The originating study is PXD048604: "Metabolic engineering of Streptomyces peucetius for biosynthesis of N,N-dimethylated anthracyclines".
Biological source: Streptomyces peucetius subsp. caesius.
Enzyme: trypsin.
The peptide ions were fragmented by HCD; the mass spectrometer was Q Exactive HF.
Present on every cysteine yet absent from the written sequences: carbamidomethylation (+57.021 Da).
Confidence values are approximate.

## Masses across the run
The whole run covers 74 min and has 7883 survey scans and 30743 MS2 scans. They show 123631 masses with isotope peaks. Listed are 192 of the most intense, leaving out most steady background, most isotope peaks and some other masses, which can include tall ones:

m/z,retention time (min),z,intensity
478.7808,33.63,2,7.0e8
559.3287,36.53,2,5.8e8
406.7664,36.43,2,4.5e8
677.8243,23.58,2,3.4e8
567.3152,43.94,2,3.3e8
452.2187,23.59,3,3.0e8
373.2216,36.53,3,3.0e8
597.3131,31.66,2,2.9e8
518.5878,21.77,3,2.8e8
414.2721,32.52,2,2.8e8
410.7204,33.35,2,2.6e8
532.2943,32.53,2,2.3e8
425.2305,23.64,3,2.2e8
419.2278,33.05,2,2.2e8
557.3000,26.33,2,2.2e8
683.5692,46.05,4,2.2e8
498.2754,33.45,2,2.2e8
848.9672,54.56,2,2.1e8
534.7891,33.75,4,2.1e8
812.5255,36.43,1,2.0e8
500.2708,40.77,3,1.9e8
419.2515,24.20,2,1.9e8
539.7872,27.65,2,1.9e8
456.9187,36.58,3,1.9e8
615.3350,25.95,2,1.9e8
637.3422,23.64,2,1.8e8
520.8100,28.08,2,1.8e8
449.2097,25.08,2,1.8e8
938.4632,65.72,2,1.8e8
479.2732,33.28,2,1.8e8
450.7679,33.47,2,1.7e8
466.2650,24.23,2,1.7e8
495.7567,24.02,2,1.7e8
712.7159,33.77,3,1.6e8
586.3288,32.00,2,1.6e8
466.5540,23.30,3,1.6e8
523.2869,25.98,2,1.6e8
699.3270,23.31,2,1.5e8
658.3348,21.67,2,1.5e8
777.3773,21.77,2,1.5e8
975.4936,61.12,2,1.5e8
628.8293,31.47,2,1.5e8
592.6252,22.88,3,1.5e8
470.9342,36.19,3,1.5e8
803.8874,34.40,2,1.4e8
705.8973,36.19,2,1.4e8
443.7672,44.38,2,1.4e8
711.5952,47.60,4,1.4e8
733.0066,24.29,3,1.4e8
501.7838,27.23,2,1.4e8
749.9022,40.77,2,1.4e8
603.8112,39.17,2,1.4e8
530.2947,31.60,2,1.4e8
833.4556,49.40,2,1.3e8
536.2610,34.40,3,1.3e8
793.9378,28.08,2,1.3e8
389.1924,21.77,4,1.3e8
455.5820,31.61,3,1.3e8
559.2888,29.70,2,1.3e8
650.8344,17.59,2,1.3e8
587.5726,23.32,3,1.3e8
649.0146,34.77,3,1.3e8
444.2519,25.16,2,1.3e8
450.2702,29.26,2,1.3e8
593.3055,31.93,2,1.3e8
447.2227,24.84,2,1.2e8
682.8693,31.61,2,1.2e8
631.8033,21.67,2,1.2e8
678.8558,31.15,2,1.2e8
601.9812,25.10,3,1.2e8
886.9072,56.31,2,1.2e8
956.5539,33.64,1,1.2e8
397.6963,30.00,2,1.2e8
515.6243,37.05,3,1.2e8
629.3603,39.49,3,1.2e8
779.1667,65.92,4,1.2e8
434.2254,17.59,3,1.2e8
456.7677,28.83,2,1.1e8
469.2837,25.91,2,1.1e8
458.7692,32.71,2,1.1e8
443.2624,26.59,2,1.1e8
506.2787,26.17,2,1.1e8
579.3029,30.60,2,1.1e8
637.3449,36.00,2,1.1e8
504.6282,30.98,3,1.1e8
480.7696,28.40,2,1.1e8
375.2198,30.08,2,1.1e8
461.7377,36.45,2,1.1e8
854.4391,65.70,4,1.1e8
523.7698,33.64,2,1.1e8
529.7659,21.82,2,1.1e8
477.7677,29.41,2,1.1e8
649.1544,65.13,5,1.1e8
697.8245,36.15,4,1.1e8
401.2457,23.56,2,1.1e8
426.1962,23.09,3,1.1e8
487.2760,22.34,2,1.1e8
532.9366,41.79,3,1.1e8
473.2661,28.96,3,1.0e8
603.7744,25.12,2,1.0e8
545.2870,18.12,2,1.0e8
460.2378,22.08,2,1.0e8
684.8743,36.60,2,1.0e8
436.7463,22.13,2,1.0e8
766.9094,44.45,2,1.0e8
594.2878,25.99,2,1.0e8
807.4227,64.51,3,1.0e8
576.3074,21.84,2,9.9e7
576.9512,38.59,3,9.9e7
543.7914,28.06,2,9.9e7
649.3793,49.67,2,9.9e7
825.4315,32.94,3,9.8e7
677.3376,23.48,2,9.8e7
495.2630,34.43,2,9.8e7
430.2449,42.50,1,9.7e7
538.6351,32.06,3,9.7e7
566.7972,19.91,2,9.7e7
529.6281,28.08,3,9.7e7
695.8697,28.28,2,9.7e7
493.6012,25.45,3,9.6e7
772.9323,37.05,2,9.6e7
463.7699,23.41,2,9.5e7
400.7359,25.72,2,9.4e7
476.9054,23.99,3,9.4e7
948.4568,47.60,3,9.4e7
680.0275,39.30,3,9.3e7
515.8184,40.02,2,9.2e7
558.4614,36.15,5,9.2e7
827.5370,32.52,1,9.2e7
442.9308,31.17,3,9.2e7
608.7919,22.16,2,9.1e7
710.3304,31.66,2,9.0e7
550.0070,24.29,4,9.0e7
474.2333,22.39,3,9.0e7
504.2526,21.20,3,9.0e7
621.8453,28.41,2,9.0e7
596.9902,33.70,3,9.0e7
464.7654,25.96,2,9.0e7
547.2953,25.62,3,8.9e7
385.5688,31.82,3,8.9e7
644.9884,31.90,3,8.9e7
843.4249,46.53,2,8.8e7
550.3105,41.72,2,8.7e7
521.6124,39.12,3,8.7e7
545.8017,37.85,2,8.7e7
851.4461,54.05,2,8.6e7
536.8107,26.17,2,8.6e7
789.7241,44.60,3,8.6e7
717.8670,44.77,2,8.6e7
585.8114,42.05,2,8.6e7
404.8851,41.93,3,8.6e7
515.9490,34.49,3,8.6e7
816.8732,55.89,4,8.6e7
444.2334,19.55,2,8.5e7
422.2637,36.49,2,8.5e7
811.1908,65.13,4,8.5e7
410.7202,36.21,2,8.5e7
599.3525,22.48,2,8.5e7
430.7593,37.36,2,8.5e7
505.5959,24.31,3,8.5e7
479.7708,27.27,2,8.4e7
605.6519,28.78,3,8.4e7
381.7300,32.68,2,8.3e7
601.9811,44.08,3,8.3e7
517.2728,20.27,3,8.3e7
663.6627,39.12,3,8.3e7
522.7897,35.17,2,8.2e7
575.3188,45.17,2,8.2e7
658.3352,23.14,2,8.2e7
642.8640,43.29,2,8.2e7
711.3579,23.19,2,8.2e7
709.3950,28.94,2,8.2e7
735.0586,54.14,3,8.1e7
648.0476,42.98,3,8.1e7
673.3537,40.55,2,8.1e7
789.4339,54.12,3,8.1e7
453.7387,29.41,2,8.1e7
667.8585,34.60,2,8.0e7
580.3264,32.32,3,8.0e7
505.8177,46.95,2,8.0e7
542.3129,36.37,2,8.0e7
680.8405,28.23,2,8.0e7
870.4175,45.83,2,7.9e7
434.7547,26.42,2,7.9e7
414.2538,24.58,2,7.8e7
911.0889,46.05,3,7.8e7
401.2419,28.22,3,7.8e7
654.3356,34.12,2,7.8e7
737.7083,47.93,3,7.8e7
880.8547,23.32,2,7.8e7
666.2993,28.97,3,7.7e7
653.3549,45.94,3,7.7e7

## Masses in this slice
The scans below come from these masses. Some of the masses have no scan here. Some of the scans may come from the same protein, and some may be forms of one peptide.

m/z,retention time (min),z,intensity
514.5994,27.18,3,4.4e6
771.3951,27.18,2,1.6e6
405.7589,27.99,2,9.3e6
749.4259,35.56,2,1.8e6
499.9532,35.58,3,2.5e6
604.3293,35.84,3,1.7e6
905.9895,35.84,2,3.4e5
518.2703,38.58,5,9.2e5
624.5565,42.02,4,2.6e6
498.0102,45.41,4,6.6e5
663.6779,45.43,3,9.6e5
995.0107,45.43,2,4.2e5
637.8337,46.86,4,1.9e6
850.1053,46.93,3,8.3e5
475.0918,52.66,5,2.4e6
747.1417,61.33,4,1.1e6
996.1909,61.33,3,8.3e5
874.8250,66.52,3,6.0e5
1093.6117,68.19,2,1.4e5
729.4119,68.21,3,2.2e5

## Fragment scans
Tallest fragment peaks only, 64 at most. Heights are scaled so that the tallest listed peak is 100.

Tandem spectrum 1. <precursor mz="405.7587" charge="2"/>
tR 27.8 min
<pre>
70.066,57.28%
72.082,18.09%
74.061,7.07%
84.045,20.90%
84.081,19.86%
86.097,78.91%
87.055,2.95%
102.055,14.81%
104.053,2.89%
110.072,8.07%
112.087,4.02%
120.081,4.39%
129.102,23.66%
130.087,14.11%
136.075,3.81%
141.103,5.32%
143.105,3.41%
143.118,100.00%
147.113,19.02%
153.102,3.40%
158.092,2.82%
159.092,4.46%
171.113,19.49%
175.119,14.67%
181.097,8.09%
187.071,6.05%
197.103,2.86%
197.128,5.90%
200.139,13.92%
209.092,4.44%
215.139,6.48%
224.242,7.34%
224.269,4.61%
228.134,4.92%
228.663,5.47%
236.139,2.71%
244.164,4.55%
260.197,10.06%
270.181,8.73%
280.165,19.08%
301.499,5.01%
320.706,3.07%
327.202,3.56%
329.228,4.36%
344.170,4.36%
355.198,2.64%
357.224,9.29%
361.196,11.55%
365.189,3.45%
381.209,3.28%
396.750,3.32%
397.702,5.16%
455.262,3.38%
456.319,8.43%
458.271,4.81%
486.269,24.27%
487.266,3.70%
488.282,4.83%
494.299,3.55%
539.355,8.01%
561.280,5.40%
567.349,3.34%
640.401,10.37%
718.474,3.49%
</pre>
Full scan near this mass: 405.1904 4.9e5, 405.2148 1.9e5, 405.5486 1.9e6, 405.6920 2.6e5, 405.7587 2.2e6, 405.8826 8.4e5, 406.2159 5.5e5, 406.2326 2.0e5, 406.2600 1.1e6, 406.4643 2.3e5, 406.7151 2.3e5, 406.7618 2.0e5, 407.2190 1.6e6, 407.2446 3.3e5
Matched peaks: 147.113 y1 +K, 244.164 y2 +P, 456.319 y4 +VL, 228.663 y4^2+, 640.401 y6 +SP, 320.706 y6^2+, 171.113 b2 +VA, 355.198 b4 +SP, 567.349 b6 +VL, 129.102 y1-H2O, 130.087 y1-NH3, 153.102 b2-H2O, 143.118 a2, 327.202 a4, 539.355 a6, 396.750 precursor-H2O^2+, 197.128 int. PV, 70.066 P immonium, 72.082 V immonium, 84.081 K-NH3 immonium, 86.097 L/I immonium
Shortlist:
  VASPVLPK	very likely

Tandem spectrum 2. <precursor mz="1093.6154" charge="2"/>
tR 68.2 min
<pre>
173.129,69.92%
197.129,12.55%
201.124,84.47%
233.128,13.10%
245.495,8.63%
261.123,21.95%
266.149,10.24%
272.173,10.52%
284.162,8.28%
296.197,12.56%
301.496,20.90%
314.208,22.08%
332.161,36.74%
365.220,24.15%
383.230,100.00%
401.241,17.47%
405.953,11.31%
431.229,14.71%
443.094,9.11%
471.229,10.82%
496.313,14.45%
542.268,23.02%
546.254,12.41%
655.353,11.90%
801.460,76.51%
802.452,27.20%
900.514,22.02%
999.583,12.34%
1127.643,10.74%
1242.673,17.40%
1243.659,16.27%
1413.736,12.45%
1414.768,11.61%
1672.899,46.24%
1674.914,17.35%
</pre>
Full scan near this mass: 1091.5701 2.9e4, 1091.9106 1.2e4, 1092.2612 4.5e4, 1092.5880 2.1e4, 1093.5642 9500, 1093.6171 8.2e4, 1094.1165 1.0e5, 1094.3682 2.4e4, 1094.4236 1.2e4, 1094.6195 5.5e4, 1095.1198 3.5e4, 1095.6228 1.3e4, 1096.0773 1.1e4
Matched peaks: 801.460 y7, 900.514 y8 +V, 999.583 y9 +V, 1127.643 y10 +Q, 1242.673 y11 +D, 1672.899 y15, 201.124 b2 +TV, 314.208 b3 +L, 401.241 b4 +S, 296.197 b3-H2O, 383.230 b4-H2O, 496.313 b5-H2O, 173.129 a2, 197.129 int. VP, 233.128 int. PY-CO, 261.123 int. PY, 332.161 int. PYA, 431.229 int. PYAV, 471.229 int. PMLE, 542.268 int. PMLEA, 546.254 int. PYAVD, 655.353 int. PMLEAI
Shortlist:
  TVLSIPYAVDQVVPMLEAIK	very likely

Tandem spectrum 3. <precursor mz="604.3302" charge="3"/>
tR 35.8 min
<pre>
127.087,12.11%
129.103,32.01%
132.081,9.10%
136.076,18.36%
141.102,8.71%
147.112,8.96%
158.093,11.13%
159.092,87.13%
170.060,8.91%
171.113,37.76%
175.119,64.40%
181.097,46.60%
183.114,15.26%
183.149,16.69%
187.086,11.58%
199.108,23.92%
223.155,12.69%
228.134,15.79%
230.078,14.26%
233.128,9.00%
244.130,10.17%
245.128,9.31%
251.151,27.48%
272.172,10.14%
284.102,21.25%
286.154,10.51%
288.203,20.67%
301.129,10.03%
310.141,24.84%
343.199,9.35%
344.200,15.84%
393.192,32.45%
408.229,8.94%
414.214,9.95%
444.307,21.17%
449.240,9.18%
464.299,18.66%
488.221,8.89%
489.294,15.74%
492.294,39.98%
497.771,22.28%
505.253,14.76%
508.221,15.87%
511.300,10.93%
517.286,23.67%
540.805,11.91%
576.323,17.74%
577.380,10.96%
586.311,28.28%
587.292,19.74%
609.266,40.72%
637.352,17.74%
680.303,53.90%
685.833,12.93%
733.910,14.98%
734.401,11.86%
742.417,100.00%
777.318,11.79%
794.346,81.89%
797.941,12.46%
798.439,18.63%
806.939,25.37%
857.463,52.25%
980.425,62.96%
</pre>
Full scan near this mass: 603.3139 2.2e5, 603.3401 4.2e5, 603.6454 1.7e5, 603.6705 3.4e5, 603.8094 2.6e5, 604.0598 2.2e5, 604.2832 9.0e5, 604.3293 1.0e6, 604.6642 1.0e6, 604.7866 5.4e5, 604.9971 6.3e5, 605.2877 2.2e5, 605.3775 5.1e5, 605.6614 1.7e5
Matched peaks: 175.119 y1 +R, 288.203 y2 +L, 444.307 y3 +R, 637.352 y10^2+, 742.417 y12^2+ +PL, 806.939 y13^2+ +E, 857.463 y14^2+ +T, 199.108 b2 +PT, 158.093 y1-NH3, 733.910 y12-NH3^2+, 797.941 y13-H2O^2+, 181.097 b2-H2O, 310.141 b3-H2O, 171.113 a2, 798.439 y13-H2O^2+ M+1
Shortlist:
  PTEPLSQKEIEDRLR	near certain
Protein: Putative pterin-4-alpha-carbinolamine dehydratase (OGH68_31340, A0ABY6IH66)

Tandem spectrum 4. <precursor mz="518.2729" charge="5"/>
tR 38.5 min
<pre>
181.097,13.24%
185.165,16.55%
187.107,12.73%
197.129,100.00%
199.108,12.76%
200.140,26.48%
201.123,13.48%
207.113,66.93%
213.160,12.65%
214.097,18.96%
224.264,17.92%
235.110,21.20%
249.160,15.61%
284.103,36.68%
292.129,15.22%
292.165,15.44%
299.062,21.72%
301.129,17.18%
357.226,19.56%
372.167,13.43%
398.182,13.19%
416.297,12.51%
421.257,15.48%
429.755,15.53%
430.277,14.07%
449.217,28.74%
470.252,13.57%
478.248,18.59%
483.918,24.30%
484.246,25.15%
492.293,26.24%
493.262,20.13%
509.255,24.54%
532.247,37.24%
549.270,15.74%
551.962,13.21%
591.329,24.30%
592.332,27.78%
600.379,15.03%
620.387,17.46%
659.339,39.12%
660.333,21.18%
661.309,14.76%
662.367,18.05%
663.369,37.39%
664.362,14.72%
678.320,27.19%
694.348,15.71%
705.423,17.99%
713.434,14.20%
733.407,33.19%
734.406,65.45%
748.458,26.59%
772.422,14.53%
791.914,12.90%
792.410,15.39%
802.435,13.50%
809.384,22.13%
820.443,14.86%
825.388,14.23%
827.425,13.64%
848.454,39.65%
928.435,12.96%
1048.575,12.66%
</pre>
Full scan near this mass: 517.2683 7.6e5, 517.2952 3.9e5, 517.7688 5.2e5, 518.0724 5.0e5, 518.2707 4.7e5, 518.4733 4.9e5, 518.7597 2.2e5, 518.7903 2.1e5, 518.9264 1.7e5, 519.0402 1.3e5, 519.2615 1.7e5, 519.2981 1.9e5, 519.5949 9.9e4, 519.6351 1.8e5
Matched peaks: none made
Shortlist: no reliable match

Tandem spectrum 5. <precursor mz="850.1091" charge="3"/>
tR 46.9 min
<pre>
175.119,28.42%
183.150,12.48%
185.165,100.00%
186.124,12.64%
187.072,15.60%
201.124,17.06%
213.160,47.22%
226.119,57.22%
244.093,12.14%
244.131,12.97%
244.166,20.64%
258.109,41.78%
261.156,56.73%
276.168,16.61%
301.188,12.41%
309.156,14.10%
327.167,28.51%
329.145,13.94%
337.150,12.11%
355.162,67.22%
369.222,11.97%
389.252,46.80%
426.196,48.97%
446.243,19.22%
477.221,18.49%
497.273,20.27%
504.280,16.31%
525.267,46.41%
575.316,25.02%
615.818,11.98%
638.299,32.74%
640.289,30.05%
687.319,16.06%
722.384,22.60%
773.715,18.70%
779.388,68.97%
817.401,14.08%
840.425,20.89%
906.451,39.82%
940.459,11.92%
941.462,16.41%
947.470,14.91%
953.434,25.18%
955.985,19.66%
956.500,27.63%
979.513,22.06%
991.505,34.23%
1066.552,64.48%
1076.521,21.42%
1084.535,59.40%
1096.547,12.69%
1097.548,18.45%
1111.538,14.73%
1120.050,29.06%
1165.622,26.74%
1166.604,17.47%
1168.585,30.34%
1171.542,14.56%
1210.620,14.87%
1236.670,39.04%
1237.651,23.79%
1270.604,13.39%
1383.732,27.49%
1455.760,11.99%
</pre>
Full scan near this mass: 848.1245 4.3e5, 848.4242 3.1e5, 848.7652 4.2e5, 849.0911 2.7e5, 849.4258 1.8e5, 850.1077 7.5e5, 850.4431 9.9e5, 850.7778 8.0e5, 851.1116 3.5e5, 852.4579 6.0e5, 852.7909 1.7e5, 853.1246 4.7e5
Matched peaks: 261.156 y2 +NK, 389.252 y3 +K, 504.280 y4 +D, 575.316 y5 +A, 722.384 y6 +F, 979.513 y8 +KE, 1066.552 y9 +S, 1165.622 y10 +V, 1236.670 y11 +A, 1383.732 y12 +F, 906.451 y16^2+, 955.985 y17^2+ +V, 991.505 y18^2+ +A, 1084.535 y20^2+ +GE, 1120.050 y21^2+ +A, 1168.585 y22^2+ +P, 779.388 y22^3+, 213.160 b2 +VL, 244.131 y2-NH3, 525.267 y9-NH3^2+, 947.470 y17-NH3^2+, 1111.538 y21-NH3^2+, 185.165 a2, 187.072 int. GE, 226.119 int. PAG, 244.093 int. DQ, 258.109 int. AGE, 329.145 int. AGEA, 355.162 int. PAGE, 426.196 int. PAGEA
Shortlist:
  VLPAGEAVDQNAFAVSKEFADKNK	near certain

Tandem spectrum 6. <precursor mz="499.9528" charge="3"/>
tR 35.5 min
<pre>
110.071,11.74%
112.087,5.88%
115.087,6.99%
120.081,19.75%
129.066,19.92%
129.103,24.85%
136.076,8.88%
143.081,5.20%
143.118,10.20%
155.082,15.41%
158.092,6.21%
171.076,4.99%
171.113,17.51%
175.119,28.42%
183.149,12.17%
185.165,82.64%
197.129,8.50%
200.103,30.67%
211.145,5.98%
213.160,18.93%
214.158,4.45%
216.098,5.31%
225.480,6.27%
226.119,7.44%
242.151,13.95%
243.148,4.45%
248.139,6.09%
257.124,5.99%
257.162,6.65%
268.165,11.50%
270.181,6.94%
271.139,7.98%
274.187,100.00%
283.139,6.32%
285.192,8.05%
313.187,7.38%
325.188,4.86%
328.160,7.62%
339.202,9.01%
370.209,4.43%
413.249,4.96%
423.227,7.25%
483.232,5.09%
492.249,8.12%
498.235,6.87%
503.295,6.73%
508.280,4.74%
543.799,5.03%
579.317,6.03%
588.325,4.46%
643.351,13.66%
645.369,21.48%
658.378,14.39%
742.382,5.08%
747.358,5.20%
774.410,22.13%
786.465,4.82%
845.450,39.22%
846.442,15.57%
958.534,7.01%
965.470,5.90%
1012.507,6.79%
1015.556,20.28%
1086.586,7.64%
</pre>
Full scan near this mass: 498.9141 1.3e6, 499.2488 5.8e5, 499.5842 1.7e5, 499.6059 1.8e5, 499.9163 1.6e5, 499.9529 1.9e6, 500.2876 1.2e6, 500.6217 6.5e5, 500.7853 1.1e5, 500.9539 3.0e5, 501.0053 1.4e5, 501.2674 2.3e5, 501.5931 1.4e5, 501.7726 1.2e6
Matched peaks: 175.119 y1 +R, 274.187 y2 +V, 645.369 y6, 774.410 y7 +E, 845.450 y8 +A, 423.227 y8^2+, 958.534 y9 +L, 1015.556 y10 +G, 508.280 y10^2+, 1086.586 y11 +A, 543.799 y11^2+, 579.317 y12^2+ +A, 643.351 y14^2+ +GA, 213.160 b2 +VL, 270.181 b3 +G, 158.092 y1-NH3, 257.162 y2-NH3, 185.165 a2, 115.087 int. AA-CO, 129.066 int. GA, 143.081 int. AA, 143.118 int. LG-CO, 171.113 int. LG, 200.103 int. GAA, 242.151 int. LGA, 271.139 int. GAAA, 313.187 int. LGAA, 112.087 R-NH3 immonium
Shortlist:
  VLGAAAGLAEGAKDVR	near certain

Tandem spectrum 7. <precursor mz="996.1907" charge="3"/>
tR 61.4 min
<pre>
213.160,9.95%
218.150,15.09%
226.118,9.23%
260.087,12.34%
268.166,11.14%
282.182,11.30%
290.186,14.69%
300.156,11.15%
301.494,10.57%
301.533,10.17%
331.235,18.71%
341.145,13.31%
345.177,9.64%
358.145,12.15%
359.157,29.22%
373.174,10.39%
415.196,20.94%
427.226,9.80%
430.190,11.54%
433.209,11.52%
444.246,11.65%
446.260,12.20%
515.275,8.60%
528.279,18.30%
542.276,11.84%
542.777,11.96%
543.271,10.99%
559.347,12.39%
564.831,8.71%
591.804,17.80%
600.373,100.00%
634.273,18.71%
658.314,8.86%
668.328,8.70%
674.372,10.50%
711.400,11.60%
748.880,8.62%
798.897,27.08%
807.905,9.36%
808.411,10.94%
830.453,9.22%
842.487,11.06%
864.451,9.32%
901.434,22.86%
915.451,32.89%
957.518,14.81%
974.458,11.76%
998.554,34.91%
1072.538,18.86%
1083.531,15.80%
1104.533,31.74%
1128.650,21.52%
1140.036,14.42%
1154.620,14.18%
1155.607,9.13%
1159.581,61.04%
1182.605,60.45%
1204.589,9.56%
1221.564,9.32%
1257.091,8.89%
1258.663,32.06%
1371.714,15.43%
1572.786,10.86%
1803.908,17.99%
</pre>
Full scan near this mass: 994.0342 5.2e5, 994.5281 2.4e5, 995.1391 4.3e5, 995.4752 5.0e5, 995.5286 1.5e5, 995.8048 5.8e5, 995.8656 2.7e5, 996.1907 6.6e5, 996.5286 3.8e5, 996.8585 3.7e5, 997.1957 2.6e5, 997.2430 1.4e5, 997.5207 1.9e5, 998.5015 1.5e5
Matched peaks: 600.373 y6, 842.487 y8 +IE, 957.518 y9 +D, 1072.538 y10 +D, 1159.581 y11 +S, 1258.663 y12 +V, 1371.714 y13 +L, 1803.908 y17, 282.182 b3 +APL, 915.451 b8, 1083.531 b10 +PA, 542.276 b10^2+, 1182.605 b11 +V, 591.804 b11^2+, 807.905 b15^2+, 864.451 b16^2+ +L, 711.400 y7-H2O, 798.897 b15-H2O^2+, 213.160 int. LV, 268.166 int. PAV, 433.209 int. PSFT, 634.273 int. PHDFH, 542.777 b10^2+ M+1, 808.411 b15^2+ M+1
Shortlist:
  APLPHDFHPAVPSFTLVSDDIEPGSVLK with an M+1 precursor	very likely

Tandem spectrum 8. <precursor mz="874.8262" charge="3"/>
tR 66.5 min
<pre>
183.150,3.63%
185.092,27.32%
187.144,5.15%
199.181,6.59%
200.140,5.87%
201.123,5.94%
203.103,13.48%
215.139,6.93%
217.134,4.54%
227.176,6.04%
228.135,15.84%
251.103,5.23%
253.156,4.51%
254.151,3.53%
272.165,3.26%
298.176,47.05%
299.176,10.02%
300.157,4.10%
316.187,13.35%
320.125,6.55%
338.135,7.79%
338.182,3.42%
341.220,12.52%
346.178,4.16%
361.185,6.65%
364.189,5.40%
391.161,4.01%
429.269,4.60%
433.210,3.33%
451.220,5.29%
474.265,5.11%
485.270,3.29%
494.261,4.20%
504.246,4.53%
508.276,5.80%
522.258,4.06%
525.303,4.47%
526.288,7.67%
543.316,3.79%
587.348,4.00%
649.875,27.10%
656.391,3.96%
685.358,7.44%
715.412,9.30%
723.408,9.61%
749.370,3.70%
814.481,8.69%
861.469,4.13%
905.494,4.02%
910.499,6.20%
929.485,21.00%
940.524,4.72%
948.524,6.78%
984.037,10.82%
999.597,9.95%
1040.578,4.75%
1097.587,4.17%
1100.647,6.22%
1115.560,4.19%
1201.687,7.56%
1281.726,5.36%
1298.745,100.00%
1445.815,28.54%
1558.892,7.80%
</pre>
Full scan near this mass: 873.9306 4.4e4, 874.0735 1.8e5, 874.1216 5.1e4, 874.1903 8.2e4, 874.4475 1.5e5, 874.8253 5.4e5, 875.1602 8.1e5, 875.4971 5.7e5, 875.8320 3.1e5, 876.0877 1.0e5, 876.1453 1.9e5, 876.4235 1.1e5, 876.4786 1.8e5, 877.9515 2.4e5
Matched peaks: 361.185 y3 +GER, 474.265 y4 +L, 587.348 y5 +I, 715.412 y6 +Q, 999.597 y9 +GKV, 1100.647 y10 +T, 1201.687 y11 +T, 1298.745 y12 +P, 649.875 y12^2+, 1445.815 y13 +F, 723.408 y13^2+, 1558.892 y14 +L, 948.524 y17^2+ +SSY, 984.037 y18^2+ +A, 1040.578 y19^2+ +L, 1097.587 y20^2+ +N, 203.103 b2 +TT, 316.187 b3 +L, 429.269 b4 +L, 543.316 b5 +N, 656.391 b6 +L, 814.481 b8 +AS, 1281.726 y12-NH3, 185.092 b2-H2O, 298.176 b3-H2O, 525.303 b5-H2O, 526.288 b5-NH3, 187.144 int. TL-CO, 199.181 int. LL-CO, 200.140 int. LN-CO, 215.139 int. TL, 227.176 int. LL, 228.135 int. LN, 251.103 int. SY, 300.157 int. PTT, 320.125 int. SSY-H2O, 338.135 int. SSY, 341.220 int. LLN, 346.178 int. FPT, 364.189 int. SYL, 451.220 int. SSYL, 485.270 int. PTTGK
Shortlist:
  TTLLNLASSYLFPTTGKVQILGER	near certain

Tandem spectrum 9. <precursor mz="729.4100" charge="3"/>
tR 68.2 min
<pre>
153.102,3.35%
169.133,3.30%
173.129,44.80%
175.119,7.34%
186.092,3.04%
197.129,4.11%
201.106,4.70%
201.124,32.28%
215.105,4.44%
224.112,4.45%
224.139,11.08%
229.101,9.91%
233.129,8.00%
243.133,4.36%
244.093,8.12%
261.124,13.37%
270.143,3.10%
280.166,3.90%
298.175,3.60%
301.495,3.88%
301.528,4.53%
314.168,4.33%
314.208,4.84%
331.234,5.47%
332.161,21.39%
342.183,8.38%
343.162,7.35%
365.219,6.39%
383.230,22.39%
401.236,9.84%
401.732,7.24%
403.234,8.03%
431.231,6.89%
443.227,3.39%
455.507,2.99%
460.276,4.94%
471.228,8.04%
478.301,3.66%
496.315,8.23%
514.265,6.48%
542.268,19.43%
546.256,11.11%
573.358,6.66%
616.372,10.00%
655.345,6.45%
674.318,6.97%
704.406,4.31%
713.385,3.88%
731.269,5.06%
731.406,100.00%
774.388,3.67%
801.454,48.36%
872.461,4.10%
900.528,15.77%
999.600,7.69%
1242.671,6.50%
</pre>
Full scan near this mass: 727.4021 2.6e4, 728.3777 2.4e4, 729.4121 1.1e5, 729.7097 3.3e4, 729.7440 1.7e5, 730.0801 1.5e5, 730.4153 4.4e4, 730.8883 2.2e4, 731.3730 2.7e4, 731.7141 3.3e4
The same neutral mass as scan 2, in a different charge state and at about the same time. Recurring here: scan 2's b2, b3, b4, y7, y8, y9 and y11.
Matched peaks: 331.234 y3 +AIK, 460.276 y4 +E, 573.358 y5 +L, 704.406 y6 +M, 801.454 y7 +P, 900.528 y8 +V, 999.600 y9 +V, 1242.671 y11 +DQ, 201.124 b2 +TV, 314.208 b3 +L, 401.236 b4 +S, 383.230 b4-H2O, 496.315 b5-H2O, 173.129 a2, 280.166 int. SIP-H2O, 298.175 int. SIP, 314.168 int. LEA, 332.161 int. PYA, 342.183 int. PML, 343.162 int. VDQ, 431.231 int. PYAV, 471.228 int. PMLE, 542.268 int. PMLEA, 546.256 int. PYAVD, 655.345 int. PMLEAI, 674.318 int. PYAVDQ
Shortlist:
  TVLSIPYAVDQVVPMLEAIK	near certain

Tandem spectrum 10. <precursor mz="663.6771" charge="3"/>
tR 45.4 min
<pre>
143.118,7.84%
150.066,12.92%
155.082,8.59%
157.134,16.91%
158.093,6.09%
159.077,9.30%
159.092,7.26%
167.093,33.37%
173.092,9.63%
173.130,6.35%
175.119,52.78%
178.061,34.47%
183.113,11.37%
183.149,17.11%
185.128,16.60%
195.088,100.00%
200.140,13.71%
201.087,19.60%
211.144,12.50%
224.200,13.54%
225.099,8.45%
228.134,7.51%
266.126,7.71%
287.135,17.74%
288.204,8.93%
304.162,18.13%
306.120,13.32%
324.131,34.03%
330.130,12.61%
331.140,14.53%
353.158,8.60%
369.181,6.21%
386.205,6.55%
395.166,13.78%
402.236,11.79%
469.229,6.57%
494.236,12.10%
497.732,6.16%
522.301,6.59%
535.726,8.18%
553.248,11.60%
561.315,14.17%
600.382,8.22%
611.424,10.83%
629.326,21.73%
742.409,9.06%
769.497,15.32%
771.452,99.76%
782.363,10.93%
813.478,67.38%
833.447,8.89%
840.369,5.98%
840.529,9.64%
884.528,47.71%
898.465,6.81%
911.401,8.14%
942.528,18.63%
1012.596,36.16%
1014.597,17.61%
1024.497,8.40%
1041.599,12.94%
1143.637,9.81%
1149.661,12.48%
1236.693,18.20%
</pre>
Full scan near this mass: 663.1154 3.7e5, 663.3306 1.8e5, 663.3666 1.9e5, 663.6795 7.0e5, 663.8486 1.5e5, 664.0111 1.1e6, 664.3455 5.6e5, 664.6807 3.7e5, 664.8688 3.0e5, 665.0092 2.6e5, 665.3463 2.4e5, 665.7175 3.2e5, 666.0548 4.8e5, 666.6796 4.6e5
Matched peaks: 175.119 y1 +R, 561.315 y4 +WTV, 771.452 y6 +PI, 884.528 y7 +L, 1012.596 y8 +Q, 1149.661 y9 +H, 1236.693 y10 +S, 833.447 y14^2+, 195.088 b2 +GH, 324.131 b3 +E, 395.166 b4 +A, 494.236 b5 +V, 840.369 b8 +CVS, 553.248 b10^2+ +HQ, 158.093 y1-NH3, 306.120 b3-H2O, 167.093 a2, 173.092 int. EA-CO, 183.149 int. LP-CO, 201.087 int. EA, 211.144 int. LP, 225.099 int. SH, 266.126 int. HQ, 353.158 int. SHQ, 159.092 W immonium
Shortlist:
  GHEAVCVSHQLPIWTVR	near certain
Protein: Histidine phosphatase family protein (OGH68_20990, A0ABY6II88)

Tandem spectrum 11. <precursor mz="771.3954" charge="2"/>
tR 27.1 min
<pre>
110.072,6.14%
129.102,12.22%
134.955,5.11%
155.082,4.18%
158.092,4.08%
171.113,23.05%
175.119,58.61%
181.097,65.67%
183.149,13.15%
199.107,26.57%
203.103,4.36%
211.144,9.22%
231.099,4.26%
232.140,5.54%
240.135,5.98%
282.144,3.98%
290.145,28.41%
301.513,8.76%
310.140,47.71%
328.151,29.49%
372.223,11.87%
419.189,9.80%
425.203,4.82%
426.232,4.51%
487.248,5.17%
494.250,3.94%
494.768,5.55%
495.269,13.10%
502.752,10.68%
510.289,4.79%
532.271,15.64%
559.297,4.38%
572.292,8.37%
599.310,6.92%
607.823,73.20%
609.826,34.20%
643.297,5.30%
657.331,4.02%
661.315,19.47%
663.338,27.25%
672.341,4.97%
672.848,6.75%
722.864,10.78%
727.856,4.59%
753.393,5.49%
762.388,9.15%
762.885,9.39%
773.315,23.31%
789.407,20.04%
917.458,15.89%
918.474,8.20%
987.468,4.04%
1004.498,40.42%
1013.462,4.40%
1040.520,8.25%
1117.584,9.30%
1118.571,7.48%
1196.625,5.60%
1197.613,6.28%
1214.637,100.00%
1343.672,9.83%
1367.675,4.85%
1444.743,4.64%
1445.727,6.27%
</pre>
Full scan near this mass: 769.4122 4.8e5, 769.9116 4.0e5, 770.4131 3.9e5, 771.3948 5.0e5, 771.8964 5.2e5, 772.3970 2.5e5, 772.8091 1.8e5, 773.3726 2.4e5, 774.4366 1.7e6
Compared with scan 3, this peptide measures about 269.19 Da lighter. Recurring here: scan 3's b2 and y1. Shifted by that mass, divided by the ion's charge: scan 3's y10^2+ to 502.752 (y8^2+ here), y12^2+ to 607.823 (y10^2+ here), y13^2+ to 672.341 (y11^2+ here), y14^2+ to 722.864 (y12^2+ here).
Matched peaks: 175.119 y1 +R, 290.145 y2 +D, 419.189 y3 +E, 532.271 y4 +I, 661.315 y5 +E, 789.407 y6 +K, 917.458 y7 +Q, 1004.498 y8 +S, 502.752 y8^2+, 1117.584 y9 +L, 559.297 y9^2+, 1214.637 y10 +P, 607.823 y10^2+, 1343.672 y11 +E, 672.341 y11^2+, 1444.743 y12 +T, 722.864 y12^2+, 199.107 b2 +PT, 328.151 b3 +E, 425.203 b4 +P, 1367.675 b12, 158.092 y1-NH3, 643.297 y5-H2O, 987.468 y8-NH3, 1196.625 y10-H2O, 1197.613 y10-NH3, 599.310 y10-NH3^2+, 663.338 y11-H2O^2+, 181.097 b2-H2O, 310.140 b3-H2O, 171.113 a2, 762.388 precursor-H2O^2+, 762.885 precursor-NH3^2+, 183.149 int. PL-CO, 203.103 int. TE-CO, 211.144 int. PL, 231.099 int. TE, 426.232 int. PLSQ, 672.848 y11^2+ M+1
Shortlist:
  PTEPLSQKEIEDR	near certain
Protein: Putative pterin-4-alpha-carbinolamine dehydratase (OGH68_31340, A0ABY6IH66)

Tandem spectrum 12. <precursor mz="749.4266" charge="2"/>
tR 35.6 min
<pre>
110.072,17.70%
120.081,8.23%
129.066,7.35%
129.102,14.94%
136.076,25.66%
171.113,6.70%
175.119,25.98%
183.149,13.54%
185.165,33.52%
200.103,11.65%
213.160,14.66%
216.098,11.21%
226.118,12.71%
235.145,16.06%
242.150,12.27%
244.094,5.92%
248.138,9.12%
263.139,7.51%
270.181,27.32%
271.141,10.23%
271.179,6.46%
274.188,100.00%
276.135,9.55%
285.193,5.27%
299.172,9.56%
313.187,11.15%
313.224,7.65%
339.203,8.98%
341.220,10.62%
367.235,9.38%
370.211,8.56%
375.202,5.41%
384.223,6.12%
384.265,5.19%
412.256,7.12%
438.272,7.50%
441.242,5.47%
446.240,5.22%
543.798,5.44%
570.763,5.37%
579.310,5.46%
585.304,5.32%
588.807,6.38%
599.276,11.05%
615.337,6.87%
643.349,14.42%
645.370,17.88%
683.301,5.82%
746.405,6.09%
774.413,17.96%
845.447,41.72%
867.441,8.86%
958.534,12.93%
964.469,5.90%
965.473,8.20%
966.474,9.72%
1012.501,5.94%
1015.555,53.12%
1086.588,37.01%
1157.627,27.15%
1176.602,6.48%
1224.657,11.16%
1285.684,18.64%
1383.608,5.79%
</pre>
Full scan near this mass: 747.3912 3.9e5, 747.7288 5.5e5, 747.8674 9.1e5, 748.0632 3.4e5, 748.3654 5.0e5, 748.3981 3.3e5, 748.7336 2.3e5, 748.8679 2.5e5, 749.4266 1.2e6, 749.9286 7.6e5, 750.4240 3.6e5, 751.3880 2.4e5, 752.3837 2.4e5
Same neutral mass as scan 6, at another charge and at about the same time. Recurring here: that scan's y6, y7, y8, y9, y10, y11, y11^2+ and y14^2+.
Matched peaks: 175.119 y1 +R, 274.188 y2 +V, 645.370 y6, 774.413 y7 +E, 845.447 y8 +A, 958.534 y9 +L, 1015.555 y10 +G, 1086.588 y11 +A, 543.798 y11^2+, 1157.627 y12 +A, 1285.684 y14 +GA, 643.349 y14^2+, 213.160 b2 +VL, 270.181 b3 +G, 341.220 b4 +A, 412.256 b5 +A, 1224.657 b14, 185.165 a2, 313.224 a4, 129.066 int. GA, 171.113 int. LG, 200.103 int. GAA, 242.150 int. LGA, 271.141 int. GAAA, 313.187 int. LGAA
Shortlist:
  VLGAAAGLAEGAKDVR	near certain

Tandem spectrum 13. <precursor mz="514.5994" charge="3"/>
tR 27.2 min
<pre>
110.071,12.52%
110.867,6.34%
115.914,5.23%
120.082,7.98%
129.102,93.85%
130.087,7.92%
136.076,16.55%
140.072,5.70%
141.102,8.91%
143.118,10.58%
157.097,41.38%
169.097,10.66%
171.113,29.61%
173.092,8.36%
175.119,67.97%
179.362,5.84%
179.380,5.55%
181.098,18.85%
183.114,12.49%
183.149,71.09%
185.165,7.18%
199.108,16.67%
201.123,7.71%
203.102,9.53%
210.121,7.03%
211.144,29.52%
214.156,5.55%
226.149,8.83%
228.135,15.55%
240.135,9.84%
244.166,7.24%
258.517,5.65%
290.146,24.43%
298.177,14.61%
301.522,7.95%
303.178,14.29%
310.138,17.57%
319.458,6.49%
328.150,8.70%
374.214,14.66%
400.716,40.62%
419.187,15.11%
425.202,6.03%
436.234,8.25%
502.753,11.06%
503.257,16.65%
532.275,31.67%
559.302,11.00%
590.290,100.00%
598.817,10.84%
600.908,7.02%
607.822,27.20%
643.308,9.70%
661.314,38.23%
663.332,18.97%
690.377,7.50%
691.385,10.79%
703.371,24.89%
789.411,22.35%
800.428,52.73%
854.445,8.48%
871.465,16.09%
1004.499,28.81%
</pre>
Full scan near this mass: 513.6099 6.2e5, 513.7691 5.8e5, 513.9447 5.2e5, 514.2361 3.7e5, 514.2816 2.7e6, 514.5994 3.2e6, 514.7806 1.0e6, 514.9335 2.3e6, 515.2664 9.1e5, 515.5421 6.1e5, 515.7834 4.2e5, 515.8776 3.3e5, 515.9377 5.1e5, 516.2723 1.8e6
The same neutral mass as scan 11, in a different charge state and at about the same time. Shared peaks include that scan's y3, y4, y5, y6, y8, y8^2+, y9^2+ and y10^2+.
Matched peaks: 175.119 y1 +R, 290.146 y2 +D, 419.187 y3 +E, 532.275 y4 +I, 661.314 y5 +E, 789.411 y6 +K, 1004.499 y8 +SQ, 502.753 y8^2+, 559.302 y9^2+ +L, 607.822 y10^2+ +P, 199.108 b2 +PT, 328.150 b3 +E, 425.202 b4 +P, 643.308 y5-H2O, 598.817 y10-H2O^2+, 663.332 y11-H2O^2+, 181.098 b2-H2O, 310.138 b3-H2O, 171.113 a2, 298.177 int. PLS
Shortlist:
  PTEPLSQKEIEDR	near certain
Protein: Putative pterin-4-alpha-carbinolamine dehydratase (OGH68_31340, A0ABY6IH66)
Probably mixed in: GVAPISEAAGR, charge 2, m/z 514.28; its peaks: 157.097 b2, 228.135 b3, 303.178 y3, 374.214 y4, 503.257 y5, 590.290 y6, 703.371 y7, 800.428 y8, 871.465 y9

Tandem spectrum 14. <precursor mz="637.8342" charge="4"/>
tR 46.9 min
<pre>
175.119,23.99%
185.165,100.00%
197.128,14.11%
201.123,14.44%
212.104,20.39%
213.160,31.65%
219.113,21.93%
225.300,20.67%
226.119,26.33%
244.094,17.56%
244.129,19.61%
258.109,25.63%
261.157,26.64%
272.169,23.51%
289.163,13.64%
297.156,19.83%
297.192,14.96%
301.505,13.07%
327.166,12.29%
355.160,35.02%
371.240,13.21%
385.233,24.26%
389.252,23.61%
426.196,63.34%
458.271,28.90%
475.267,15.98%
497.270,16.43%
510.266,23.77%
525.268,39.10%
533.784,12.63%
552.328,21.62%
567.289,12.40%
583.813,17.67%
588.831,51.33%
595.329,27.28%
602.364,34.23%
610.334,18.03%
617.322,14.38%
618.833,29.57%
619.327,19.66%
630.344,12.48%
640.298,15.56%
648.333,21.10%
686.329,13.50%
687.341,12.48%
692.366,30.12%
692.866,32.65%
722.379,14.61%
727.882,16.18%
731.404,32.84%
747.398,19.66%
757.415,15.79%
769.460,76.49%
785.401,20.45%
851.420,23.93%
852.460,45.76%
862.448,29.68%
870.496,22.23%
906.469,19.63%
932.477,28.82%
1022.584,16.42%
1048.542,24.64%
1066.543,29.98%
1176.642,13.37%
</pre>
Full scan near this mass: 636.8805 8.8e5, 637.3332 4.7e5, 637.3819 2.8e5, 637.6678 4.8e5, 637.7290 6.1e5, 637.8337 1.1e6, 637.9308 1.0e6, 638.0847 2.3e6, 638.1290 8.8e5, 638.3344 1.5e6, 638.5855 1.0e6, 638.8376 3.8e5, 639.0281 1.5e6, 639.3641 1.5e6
Same neutral mass as scan 5, in a different charge state and at about the same time. Shared peaks include scan 5's b2, y2, y3, y6 and y9.
Matched peaks: 261.157 y2 +NK, 389.252 y3 +K, 722.379 y6 +FAD, 851.420 y7 +E, 1066.543 y9 +SK, 533.784 y9^2+, 618.833 y11^2+ +AV, 692.366 y12^2+ +F, 727.882 y13^2+ +A, 213.160 b2 +VL, 852.460 b9, 244.129 y2-NH3, 371.240 y3-H2O, 1048.542 y9-H2O, 525.268 y9-NH3^2+, 185.165 a2, 226.119 int. PAG, 258.109 int. AGE, 355.160 int. PAGE, 426.196 int. PAGEA, 692.866 y12^2+ M+1
Shortlist:
  VLPAGEAVDQNAFAVSKEFADKNK	very likely

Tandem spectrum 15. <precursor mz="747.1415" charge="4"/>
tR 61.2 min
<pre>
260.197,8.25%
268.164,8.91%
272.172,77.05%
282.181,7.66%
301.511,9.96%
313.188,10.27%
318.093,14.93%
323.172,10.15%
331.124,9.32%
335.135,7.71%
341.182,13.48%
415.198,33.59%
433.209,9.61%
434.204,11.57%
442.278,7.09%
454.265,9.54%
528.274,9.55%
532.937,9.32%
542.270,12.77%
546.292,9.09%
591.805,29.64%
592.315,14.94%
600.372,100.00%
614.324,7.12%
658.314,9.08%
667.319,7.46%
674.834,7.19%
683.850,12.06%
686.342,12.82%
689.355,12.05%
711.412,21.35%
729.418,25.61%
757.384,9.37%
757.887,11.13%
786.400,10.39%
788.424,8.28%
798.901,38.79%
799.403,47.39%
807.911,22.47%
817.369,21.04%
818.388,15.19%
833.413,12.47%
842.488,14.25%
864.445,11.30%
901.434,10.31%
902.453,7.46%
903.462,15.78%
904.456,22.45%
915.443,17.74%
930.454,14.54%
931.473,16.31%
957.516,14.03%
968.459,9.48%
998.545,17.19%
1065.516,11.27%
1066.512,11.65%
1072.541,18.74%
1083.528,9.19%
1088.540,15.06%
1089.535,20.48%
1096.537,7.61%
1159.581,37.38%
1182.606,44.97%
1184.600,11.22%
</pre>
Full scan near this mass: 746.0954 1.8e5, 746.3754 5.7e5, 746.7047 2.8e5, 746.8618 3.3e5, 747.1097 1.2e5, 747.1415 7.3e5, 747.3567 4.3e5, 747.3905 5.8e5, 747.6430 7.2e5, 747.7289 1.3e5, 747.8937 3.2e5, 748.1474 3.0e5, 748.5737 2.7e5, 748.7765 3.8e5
Matched peaks: 260.197 y2 +LK, 600.372 y6, 729.418 y7 +E, 842.488 y8 +I, 957.516 y9 +D, 1072.541 y10 +D, 1159.581 y11 +S, 282.181 b3 +APL, 915.443 b8, 1083.528 b10 +PA, 542.270 b10^2+, 1182.606 b11 +V, 591.805 b11^2+, 683.850 b13^2+ +PS, 757.384 b14^2+ +F, 807.911 b15^2+ +T, 864.445 b16^2+ +L, 711.412 y7-H2O, 528.274 y10-NH3^2+, 1065.516 b10-H2O, 674.834 b13-H2O^2+, 798.901 b15-H2O^2+, 1184.600 b22-H2O^2+, 268.164 int. PAV, 318.093 int. SDD, 341.182 int. PGSV, 433.209 int. PSFT, 454.265 int. PGSVL, 546.292 int. PSFTL, 757.887 b14^2+ M+1, 799.403 b15-H2O^2+ M+1, 1066.512 b10-H2O M+1
Shortlist:
  APLPHDFHPAVPSFTLVSDDIEPGSVLK	near certain
Probably mixed in: TNDIDGYESVQIAFGEIDPR, charge 3, m/z 747.02; its peaks: 272.172 y2, 331.124 b3, 686.342 y6, 833.413 y7, 904.456 y8

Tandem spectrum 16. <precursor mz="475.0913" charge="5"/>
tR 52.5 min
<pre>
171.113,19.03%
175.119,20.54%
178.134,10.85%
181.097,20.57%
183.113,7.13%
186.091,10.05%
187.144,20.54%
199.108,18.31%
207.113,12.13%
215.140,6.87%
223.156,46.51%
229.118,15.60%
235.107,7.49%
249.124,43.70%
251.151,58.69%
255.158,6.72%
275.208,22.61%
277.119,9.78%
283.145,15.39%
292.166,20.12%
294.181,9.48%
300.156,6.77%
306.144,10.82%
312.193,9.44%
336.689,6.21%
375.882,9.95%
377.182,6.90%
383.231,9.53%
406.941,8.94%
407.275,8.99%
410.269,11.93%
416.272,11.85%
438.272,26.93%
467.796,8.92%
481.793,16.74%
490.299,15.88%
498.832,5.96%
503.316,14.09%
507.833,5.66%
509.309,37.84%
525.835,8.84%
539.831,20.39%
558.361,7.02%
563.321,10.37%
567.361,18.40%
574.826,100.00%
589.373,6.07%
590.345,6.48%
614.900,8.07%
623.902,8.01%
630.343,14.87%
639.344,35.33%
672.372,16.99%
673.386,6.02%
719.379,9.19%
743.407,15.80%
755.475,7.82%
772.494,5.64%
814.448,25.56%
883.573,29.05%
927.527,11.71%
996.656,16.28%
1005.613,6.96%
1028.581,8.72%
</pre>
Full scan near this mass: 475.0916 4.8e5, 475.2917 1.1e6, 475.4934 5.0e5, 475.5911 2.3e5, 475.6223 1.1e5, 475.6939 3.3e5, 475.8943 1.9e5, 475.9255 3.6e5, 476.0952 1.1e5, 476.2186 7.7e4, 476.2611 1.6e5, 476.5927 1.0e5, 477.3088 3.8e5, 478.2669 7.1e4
Matched peaks: none made
Shortlist: not identified

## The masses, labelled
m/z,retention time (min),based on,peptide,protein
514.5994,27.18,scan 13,PTEPLSQKEIEDR,Putative pterin-4-alpha-carbinolamine dehydratase (A0ABY6IH66)
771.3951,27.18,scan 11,PTEPLSQKEIEDR,Putative pterin-4-alpha-carbinolamine dehydratase (A0ABY6IH66)
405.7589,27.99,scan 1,VASPVLPK,-
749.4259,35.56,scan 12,VLGAAAGLAEGAKDVR,-
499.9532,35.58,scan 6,VLGAAAGLAEGAKDVR,-
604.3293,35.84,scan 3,PTEPLSQKEIEDRLR,Putative pterin-4-alpha-carbinolamine dehydratase (A0ABY6IH66)
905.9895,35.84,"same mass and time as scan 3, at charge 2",PTEPLSQKEIEDRLR,Putative pterin-4-alpha-carbinolamine dehydratase (A0ABY6IH66)
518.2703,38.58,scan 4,no label,-
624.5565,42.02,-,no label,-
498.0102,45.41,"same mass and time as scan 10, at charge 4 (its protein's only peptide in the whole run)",GHEAVCVSHQLPIWTVR,Histidine phosphatase family protein (A0ABY6II88) (rests on one peptide)
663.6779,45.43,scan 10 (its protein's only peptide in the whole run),GHEAVCVSHQLPIWTVR,Histidine phosphatase family protein (A0ABY6II88) (rests on one peptide)
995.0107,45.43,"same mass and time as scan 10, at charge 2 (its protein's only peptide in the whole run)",GHEAVCVSHQLPIWTVR,Histidine phosphatase family protein (A0ABY6II88) (rests on one peptide)
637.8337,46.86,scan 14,VLPAGEAVDQNAFAVSKEFADKNK,-
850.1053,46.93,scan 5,VLPAGEAVDQNAFAVSKEFADKNK,-
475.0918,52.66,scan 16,no label,-
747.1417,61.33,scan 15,APLPHDFHPAVPSFTLVSDDIEPGSVLK,-
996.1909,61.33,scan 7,APLPHDFHPAVPSFTLVSDDIEPGSVLK with an M+1 precursor,-
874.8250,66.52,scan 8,TTLLNLASSYLFPTTGKVQILGER,-
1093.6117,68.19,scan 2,TVLSIPYAVDQVVPMLEAIK,-
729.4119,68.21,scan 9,TVLSIPYAVDQVVPMLEAIK,-

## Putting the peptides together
- Scans 3, 11 and 13: 2 peptides of Putative pterin-4-alpha-carbinolamine dehydratase (OGH68_31340, A0ABY6IH66). These scans cover residues 2-16 of its 100 residues.